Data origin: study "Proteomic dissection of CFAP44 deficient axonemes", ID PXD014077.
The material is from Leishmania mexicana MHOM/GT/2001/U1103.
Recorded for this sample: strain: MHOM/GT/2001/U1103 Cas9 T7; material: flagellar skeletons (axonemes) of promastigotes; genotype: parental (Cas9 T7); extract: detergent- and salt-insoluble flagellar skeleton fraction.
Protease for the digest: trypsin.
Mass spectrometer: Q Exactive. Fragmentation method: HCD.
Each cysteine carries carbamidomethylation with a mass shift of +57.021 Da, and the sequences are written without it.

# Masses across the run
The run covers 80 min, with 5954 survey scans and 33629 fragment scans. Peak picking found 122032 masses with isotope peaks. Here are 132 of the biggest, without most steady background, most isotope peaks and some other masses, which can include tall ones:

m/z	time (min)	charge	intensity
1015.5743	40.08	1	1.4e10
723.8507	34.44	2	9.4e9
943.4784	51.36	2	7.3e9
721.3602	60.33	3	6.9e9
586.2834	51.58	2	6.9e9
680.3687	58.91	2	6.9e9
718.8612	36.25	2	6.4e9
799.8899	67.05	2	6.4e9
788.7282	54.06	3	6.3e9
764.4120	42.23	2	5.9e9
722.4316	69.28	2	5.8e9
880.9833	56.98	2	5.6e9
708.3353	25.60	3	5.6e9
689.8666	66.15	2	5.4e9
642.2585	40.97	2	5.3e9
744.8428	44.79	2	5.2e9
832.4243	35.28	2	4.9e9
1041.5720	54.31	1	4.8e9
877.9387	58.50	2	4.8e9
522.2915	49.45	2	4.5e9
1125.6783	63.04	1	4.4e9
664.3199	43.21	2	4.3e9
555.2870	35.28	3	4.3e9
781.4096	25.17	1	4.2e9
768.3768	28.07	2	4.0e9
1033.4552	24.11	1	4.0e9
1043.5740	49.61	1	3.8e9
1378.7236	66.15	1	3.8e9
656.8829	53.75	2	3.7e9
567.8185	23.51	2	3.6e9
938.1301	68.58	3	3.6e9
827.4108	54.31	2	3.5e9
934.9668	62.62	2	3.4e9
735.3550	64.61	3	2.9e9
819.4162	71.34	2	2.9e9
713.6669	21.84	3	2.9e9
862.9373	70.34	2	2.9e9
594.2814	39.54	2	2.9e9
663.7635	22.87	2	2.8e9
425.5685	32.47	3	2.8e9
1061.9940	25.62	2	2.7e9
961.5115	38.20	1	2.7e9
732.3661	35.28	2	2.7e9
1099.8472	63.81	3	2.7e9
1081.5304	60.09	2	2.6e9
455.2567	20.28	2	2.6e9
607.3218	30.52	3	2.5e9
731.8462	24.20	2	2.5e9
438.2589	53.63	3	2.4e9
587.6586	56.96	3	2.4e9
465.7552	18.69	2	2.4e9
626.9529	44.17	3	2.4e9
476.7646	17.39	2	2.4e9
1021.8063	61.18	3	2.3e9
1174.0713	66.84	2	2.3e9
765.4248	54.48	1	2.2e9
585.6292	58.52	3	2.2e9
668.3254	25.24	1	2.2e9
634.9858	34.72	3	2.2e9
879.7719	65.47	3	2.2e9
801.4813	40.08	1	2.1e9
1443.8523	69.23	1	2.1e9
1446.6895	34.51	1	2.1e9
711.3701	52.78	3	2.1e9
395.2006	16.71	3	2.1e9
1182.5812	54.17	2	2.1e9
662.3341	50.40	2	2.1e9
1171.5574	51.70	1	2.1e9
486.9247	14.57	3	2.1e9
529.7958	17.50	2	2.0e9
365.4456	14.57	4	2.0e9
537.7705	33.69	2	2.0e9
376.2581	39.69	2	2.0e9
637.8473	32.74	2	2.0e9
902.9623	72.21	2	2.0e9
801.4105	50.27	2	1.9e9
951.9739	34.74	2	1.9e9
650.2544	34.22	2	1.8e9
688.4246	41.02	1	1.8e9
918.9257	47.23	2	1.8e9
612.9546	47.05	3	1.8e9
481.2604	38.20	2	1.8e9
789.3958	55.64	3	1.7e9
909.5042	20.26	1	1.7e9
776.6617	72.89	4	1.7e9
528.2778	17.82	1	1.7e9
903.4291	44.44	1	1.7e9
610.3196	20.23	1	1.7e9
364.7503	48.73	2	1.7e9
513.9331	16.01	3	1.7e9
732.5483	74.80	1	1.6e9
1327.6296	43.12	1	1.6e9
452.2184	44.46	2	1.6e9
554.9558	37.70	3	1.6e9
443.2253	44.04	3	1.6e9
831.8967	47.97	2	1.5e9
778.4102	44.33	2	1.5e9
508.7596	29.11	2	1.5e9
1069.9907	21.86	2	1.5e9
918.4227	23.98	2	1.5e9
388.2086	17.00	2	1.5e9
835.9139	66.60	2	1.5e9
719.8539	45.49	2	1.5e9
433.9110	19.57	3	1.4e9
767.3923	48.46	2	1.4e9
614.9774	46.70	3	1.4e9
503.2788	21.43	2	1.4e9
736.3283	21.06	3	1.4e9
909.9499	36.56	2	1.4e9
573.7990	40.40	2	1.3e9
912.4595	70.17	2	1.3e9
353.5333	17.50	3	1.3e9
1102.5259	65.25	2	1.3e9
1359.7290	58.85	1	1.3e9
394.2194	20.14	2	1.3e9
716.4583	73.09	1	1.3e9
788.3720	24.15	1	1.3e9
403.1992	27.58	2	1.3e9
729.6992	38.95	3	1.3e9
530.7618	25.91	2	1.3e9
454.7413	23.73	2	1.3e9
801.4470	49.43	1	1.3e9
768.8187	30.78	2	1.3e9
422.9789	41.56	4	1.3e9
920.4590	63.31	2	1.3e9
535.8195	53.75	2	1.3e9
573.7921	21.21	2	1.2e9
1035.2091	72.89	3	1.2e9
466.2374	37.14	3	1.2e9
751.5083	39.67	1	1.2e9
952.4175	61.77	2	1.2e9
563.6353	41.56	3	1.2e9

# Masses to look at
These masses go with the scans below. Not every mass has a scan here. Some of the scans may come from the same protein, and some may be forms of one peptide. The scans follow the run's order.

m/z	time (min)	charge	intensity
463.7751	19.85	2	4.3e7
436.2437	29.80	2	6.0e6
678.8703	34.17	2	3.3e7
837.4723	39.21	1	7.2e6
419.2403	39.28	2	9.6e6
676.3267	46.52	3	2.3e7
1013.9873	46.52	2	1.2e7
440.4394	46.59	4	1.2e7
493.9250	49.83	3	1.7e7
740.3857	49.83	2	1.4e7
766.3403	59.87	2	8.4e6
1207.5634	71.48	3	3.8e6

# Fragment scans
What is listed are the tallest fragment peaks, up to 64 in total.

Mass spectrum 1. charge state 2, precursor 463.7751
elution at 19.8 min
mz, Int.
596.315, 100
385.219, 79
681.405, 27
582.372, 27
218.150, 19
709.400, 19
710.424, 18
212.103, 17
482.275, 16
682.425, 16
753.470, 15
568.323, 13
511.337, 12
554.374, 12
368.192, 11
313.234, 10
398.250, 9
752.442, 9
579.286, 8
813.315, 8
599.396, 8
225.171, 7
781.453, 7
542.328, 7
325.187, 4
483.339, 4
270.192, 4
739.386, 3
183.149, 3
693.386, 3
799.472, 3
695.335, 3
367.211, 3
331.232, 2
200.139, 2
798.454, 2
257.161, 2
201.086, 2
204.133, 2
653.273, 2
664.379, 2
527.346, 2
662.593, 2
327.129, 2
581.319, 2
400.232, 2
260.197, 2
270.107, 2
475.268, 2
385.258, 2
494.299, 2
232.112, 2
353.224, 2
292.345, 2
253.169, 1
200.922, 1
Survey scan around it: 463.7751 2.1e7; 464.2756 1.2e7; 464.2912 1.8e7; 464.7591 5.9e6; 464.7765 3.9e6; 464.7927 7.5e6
Leading candidate: RIDPNIAK
Assignment confidence: very strong, 99%
Annotated peaks:
ion	m/z
y2 +AK	218.15
y3 +I	331.23
y5 +PN	542.33
b2 +RI	270.19
b3 +D	385.22
b4 +P	482.28
b5 +N	596.32
b6 +I	709.40
y2-H2O	200.14
b2-NH3	253.17
b3-H2O	367.21
b3-NH3	368.19
b5-NH3	579.29
a5	568.32
a6	681.41
int PN	212.10
int PNI	325.19
int DPN	327.13

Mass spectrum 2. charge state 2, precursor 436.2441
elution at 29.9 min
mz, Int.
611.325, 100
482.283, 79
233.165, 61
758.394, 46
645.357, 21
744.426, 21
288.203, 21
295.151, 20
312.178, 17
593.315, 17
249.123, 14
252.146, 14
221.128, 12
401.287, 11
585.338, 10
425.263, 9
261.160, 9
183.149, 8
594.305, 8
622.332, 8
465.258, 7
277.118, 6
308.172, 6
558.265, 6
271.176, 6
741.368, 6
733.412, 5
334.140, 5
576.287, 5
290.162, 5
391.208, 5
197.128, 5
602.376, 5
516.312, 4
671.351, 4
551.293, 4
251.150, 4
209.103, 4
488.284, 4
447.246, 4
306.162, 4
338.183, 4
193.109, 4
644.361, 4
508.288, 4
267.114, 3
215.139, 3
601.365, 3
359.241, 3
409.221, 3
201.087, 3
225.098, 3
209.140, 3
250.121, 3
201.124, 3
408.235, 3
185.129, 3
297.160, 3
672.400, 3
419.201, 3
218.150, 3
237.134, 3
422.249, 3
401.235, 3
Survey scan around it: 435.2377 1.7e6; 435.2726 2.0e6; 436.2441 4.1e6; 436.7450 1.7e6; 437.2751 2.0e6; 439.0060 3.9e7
Leading candidate: LFEGIHR
Assignment confidence: very strong, 99%
Annotated peaks:
ion	m/z
y2 +HR	312.18
y3 +I	425.26
y4 +G	482.28
y5 +E	611.33
y6 +F	758.39
b2 +LF	261.16
y2-NH3	295.15
y3-NH3	408.24
y4-NH3	465.26
y5-H2O	593.32
y5-NH3	594.31
y5-H2O++	297.16
y6-NH3	741.37
a2	233.17
int FE-CO	249.12
int IH	251.15
int FE	277.12
int GIH	308.17
int FEG	334.14
Probable second peptide in the scan: QAALEAIR, charge 2, m/z 436.25; its peaks: y2 288.20, y3 359.24, y4 488.28, y5 601.37, y6 672.40

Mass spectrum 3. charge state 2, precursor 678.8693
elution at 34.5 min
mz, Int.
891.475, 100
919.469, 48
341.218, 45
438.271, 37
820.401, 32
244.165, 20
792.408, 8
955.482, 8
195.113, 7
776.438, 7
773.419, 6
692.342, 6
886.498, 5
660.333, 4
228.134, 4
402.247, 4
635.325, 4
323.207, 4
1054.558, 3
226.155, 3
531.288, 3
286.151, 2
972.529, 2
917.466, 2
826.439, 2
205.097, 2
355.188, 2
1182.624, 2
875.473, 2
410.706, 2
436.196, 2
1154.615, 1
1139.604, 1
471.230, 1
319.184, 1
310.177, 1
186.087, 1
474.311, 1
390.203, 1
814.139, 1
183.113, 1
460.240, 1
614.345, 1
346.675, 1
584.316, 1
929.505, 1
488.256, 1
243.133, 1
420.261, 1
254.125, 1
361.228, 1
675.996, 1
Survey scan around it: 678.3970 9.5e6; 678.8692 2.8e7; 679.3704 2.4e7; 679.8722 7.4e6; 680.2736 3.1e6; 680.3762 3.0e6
Leading candidate: EANRLLEEVQR
Assignment confidence: strong, 90%
Annotated peaks:
ion	m/z
y3 +VQR	402.25
y4 +E	531.29
y5 +E	660.33
y6 +L	773.42
y7 +L	886.50
y10++ +ANR	614.35
b4	471.23
b5 +L	584.32
b7 +LE	826.44
b8 +E	955.48
b9 +V	1054.56
b10 +Q	1182.62
y2-NH3	286.15
y9-NH3	1139.60
a10	1154.62

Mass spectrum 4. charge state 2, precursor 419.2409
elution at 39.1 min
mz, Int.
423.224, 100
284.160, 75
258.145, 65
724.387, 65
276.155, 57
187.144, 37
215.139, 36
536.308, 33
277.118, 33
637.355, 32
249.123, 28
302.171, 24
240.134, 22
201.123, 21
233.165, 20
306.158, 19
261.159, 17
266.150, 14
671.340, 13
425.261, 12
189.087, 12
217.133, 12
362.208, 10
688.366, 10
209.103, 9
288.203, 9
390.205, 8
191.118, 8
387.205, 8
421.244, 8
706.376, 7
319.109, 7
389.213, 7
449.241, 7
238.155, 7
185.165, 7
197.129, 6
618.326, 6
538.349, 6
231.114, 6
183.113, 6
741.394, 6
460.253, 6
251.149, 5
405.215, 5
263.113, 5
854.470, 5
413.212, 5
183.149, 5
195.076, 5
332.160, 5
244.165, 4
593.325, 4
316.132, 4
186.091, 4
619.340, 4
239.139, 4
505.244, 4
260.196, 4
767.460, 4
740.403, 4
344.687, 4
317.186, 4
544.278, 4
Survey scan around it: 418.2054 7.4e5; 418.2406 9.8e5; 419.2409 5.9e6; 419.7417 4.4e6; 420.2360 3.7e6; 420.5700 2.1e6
Leading candidate: LSTLFEK
Assignment confidence: very strong, 99%
Annotated peaks:
ion	m/z
y2 +EK	276.16
y3 +F	423.22
y4 +L	536.31
y5 +T	637.36
y6 +S	724.39
b2 +LS	201.12
b3 +T	302.17
y2-H2O	258.15
y3-H2O	405.22
y5-H2O	619.34
y6-H2O	706.38
b2-H2O	183.11
b3-H2O	284.16
int TL-CO	187.14
int ST	189.09
int TL-H2O	197.13
int TL	215.14
int LF-CO	233.17
int FE-CO	249.12
int LF	261.16
int FE	277.12
int TLF	362.21
int LFE	390.21
int STLF	449.24

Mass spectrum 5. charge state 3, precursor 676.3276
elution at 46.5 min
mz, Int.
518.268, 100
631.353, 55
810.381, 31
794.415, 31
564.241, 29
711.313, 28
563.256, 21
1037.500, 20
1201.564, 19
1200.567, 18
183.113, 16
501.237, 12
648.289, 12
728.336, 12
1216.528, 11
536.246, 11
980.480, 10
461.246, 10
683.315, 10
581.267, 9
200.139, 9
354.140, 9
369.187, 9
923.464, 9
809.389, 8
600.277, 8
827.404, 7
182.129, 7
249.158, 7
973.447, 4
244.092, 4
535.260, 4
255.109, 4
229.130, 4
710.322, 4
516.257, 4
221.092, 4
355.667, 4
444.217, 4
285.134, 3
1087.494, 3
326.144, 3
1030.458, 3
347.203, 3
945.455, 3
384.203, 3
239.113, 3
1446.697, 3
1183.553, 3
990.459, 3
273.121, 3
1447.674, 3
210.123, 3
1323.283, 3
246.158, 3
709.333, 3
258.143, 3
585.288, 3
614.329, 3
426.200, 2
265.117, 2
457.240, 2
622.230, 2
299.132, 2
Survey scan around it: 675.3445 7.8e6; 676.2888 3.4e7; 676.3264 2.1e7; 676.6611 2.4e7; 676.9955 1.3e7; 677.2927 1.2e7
Leading candidate: QVDTHFVYGGEYLGNTAR
Assignment confidence: very strong, 99%
Annotated peaks:
ion	m/z
y2 +AR	246.16
y3 +T	347.20
y4 +N	461.25
y5 +G	518.27
y6 +L	631.35
y7 +Y	794.42
y8 +E	923.46
y9 +G	980.48
y10 +G	1037.50
y11 +Y	1200.57
y13 +FV	1446.70
b5	581.27
b6 +F	728.34
b7 +V	827.40
b8 +Y	990.46
y2-NH3	229.13
y5-NH3	501.24
y6-NH3	614.33
b2-H2O	210.12
b4-H2O	426.20
b5-H2O	563.26
b5-NH3	564.24
b6-H2O	710.32
b6-NH3	711.31
b6-H2O++	355.67
b7-H2O	809.39
b7-NH3	810.38
b8-NH3	973.45
b9-NH3	1030.46
b10-NH3	1087.49
b11-NH3	1216.53
a2	200.14
int YG	221.09
int TH	239.11
int GGE	244.09
int GNT-H2O	255.11
int GNT	273.12
int HF	285.13
int DTH	354.14
int HFV	384.20
y11 iso1	1201.56

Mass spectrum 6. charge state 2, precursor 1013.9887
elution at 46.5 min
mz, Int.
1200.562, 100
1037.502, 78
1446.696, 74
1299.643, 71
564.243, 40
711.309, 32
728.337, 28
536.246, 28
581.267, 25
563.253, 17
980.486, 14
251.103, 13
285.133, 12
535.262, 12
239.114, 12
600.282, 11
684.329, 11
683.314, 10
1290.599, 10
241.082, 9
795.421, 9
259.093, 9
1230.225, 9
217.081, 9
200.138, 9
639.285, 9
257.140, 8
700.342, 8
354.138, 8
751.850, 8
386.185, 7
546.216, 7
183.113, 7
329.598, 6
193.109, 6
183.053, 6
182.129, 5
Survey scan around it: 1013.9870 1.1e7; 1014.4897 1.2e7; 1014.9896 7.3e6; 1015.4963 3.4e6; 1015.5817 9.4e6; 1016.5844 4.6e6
Same neutral mass as scan 5, at another charge and at about the same time. Recurring here: scan 5's b5, b6, y9, y10, y11 and y13.
Leading candidate: QVDTHFVYGGEYLGNTAR
Assignment confidence: strong, 90%
Annotated peaks:
ion	m/z
y9	980.49
y10 +G	1037.50
y11 +Y	1200.56
y12 +V	1299.64
y13 +F	1446.70
b5	581.27
b6 +F	728.34
b5-H2O	563.25
b5-NH3	564.24
b6-NH3	711.31
a2	200.14
a6	700.34
int DT	217.08
int TH	239.11
int HF-CO	257.14
int HF	285.13
int THF	386.19

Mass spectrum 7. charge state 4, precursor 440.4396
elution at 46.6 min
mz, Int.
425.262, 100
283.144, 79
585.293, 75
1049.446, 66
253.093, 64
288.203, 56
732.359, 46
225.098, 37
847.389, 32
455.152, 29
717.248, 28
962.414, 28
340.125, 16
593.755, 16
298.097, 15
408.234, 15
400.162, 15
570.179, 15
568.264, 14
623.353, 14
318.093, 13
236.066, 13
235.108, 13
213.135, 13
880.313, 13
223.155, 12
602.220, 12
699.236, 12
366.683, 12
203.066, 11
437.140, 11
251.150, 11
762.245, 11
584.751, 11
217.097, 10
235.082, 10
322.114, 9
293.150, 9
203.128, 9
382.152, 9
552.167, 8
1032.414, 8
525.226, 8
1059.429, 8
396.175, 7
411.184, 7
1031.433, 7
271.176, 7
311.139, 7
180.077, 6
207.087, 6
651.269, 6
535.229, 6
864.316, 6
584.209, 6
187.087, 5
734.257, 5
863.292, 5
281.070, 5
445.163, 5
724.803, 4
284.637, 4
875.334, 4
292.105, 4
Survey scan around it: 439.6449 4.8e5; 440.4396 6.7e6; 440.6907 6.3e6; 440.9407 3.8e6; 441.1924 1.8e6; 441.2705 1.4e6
Leading candidate: FYFDHSDDFCHIR
Assignment confidence: very strong, 99%
Annotated peaks:
ion	m/z
y2 +IR	288.20
y3 +H	425.26
y3++	213.14
y4 +C	585.29
y4++	293.15
y5 +F	732.36
y5++	366.68
y6 +D	847.39
y7 +D	962.41
y8 +S	1049.45
y8++	525.23
y9++ +H	593.76
y9+++	396.18
y10++ +D	651.27
y11++ +F	724.80
b2 +FY	311.14
y2-NH3	271.18
y3-NH3	408.23
y4-NH3	568.26
y4-NH3++	284.64
y8-H2O	1031.43
y8-NH3	1032.41
y9-H2O++	584.75
a2	283.14
int SD	203.07
int HS-H2O	207.09
int HI-CO	223.16
int HS	225.10
int HI	251.15
int DH	253.09
int CH	298.10
int SDD	318.09
int DHS-H2O	322.11
int DHS	340.13
int FDH	400.16
int FCH	445.16
int DHSD	455.15

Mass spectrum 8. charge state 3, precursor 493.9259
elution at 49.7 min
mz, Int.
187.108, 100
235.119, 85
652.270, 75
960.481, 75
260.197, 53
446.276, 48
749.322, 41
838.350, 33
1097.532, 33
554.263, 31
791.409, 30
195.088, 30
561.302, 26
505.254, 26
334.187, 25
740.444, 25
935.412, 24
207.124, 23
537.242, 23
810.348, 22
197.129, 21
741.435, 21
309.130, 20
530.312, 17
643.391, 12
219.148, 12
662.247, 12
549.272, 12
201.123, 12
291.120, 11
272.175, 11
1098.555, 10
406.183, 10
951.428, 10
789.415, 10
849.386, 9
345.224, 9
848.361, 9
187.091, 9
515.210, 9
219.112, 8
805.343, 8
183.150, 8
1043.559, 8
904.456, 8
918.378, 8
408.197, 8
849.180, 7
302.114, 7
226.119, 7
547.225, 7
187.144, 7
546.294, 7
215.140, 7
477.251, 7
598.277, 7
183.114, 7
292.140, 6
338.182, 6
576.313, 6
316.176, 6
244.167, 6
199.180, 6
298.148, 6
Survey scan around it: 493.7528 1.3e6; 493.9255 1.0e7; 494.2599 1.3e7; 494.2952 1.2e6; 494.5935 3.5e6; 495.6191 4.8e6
Leading candidate: SVVPHGNVEDWLK
Assignment confidence: very strong, 99%
Annotated peaks:
ion	m/z
y2 +LK	260.20
y3 +W	446.28
y4 +D	561.30
y6 +VE	789.42
y8 +GN	960.48
y9 +H	1097.53
y9++	549.27
b2 +SV	187.11
int PHG	292.14
int HGN	309.13
int VPH	334.19
int PHGN	406.18
int HGNV	408.20
int PHGNV	505.25

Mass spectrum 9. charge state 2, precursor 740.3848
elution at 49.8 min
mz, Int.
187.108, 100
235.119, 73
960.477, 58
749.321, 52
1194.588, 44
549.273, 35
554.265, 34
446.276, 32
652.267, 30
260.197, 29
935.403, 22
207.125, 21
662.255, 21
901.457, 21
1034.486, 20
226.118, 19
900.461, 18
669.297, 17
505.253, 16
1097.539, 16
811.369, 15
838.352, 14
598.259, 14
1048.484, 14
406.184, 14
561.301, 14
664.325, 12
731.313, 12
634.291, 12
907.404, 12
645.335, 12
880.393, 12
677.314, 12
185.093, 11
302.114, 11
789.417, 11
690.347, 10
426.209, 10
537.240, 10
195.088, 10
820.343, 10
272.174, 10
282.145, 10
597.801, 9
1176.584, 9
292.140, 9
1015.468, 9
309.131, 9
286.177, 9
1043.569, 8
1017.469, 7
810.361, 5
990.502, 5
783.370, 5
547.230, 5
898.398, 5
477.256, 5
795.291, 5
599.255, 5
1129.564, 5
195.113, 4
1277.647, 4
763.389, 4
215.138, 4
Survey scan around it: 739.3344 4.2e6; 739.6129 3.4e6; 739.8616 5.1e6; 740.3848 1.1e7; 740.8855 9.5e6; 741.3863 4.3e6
The same neutral mass as scan 8, at another charge and at about the same time. The peaks in common include that scan's b2, y2, y3, y4, y6, y8, y9 and y9++.
Leading candidate: SVVPHGNVEDWLK
Assignment confidence: very strong, 99%
Annotated peaks:
ion	m/z
y2 +LK	260.20
y3 +W	446.28
y4 +D	561.30
y5 +E	690.35
y6 +V	789.42
y8 +GN	960.48
y9 +H	1097.54
y9++	549.27
y10 +P	1194.59
y10++	597.80
b2 +SV	187.11
b3 +V	286.18
b10	1034.49
y10-H2O	1176.58
b9-H2O	901.46
b10-NH3	1017.47
int PHG	292.14
int HGN	309.13
int PHGN	406.18
int PHGNV	505.25
int PHGNVE	634.29

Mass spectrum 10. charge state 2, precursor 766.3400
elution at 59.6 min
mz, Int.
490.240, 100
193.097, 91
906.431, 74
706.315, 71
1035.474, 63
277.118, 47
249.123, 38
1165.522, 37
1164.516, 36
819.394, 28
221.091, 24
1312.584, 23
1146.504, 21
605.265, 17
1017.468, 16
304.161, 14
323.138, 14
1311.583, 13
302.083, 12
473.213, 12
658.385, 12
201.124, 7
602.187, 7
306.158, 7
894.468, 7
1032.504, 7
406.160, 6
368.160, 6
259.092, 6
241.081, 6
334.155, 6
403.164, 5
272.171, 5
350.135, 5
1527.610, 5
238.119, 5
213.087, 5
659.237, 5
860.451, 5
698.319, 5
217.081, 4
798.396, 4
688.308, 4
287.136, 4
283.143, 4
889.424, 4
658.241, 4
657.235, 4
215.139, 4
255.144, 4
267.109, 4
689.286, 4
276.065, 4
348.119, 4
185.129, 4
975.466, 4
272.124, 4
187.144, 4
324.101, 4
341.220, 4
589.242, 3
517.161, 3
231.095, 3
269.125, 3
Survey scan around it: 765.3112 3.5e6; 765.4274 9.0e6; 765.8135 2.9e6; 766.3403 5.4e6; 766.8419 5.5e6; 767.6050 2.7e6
Leading candidate: GYFEESITDWER
Assignment confidence: very strong, 99%
Annotated peaks:
ion	m/z
y2 +ER	304.16
y3 +W	490.24
y4 +D	605.27
y5 +T	706.32
y6 +I	819.39
y7 +S	906.43
y8 +E	1035.47
y9 +E	1164.52
y10 +F	1311.58
b2 +GY	221.09
b3 +F	368.16
y2-NH3	287.14
y3-NH3	473.21
y5-H2O	688.31
y5-NH3	689.29
y8-H2O	1017.47
y9-H2O	1146.50
a2	193.10
int IT-CO	187.14
int SI	201.12
int IT	215.14
int ES	217.08
int EE-CO	231.10
int EE-H2O	241.08
int FE-CO	249.12
int EE	259.09
int FE	277.12
int TDW	403.16
int FEE	406.16
y9 iso1	1165.52

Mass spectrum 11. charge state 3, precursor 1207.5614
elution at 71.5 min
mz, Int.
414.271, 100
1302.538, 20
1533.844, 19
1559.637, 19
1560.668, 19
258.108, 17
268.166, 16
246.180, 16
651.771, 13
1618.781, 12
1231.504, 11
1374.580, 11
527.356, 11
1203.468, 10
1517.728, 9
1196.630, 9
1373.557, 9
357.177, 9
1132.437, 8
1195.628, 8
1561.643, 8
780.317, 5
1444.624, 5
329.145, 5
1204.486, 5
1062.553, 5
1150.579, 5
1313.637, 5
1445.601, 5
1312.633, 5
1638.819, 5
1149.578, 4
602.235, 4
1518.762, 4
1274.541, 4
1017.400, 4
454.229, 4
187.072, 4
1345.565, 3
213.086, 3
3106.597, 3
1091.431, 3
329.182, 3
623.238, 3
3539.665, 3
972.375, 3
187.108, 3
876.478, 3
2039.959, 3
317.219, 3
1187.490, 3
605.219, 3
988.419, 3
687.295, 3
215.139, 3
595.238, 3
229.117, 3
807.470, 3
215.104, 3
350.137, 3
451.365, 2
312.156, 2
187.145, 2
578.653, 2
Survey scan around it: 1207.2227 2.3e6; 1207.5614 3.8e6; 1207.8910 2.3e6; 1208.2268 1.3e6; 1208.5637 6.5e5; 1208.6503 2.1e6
Leading candidate: AADAGGEECRDAVAADVETITGFYSGEGEYIPAVK selected as M+2
Assignment confidence: very strong, 99%
Annotated peaks:
ion	m/z
y2 +VK	246.18
y3 +A	317.22
y4 +P	414.27
y5 +I	527.36
y8 +GEY	876.48
y10 +GE	1062.55
y11 +S	1149.58
y12 +Y	1312.63
b3 +AAD	258.11
b4 +A	329.15
b10	1017.40
b11 +D	1132.44
b12 +A	1203.47
b12++	602.24
b13 +V	1302.54
b13++	651.77
b14 +A	1373.56
b14++	687.30
b15 +A	1444.62
b16 +D	1559.64
b16++	780.32
a13	1274.54
int AD	187.07
int DV-CO	187.11
int TI-CO	187.15
int DV	215.10
int TI	215.14
int VE	229.12
int PAV	268.17
int GEY	350.14
int DAVA	357.18
y11 iso1	1150.58
y12 iso1	1313.64

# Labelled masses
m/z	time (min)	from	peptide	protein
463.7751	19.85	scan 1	RIDPNIAK	Dynein heavy chain (E9AZM2)
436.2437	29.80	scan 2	LFEGIHR	Dynein heavy chain (E9AZM2)
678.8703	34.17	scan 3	EANRLLEEVQR	Dynein heavy chain (E9AZM2)
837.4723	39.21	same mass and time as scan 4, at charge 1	LSTLFEK	Dynein heavy chain (E9AZM2)
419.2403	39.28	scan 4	LSTLFEK	Dynein heavy chain (E9AZM2)
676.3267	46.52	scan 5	QVDTHFVYGGEYLGNTAR	Dynein heavy chain (E9AZM2)
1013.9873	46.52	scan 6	QVDTHFVYGGEYLGNTAR	Dynein heavy chain (E9AZM2)
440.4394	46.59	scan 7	FYFDHSDDFCHIR	Dynein heavy chain (E9AZM2)
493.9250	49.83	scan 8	SVVPHGNVEDWLK	Dynein heavy chain (E9AZM2)
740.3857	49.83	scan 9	SVVPHGNVEDWLK	Dynein heavy chain (E9AZM2)
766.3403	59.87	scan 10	GYFEESITDWER	Dynein heavy chain (E9AZM2)
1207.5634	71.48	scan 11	AADAGGEECRDAVAADVETITGFYSGEGEYIPAVK selected as M+2	Dynein heavy chain (E9AZM2)

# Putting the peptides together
- Scans 1, 2, 3, 4, 5, 6, 7, 8, 9, 10 and 11: 9 peptides of Dynein heavy chain (LMXM_28_0610, E9AZM2). These scans cover residues 1098-1109, 1147-1153, 1187-1197, 1233-1247, 1260-1307 and 1433-1463 of its 4231 residues.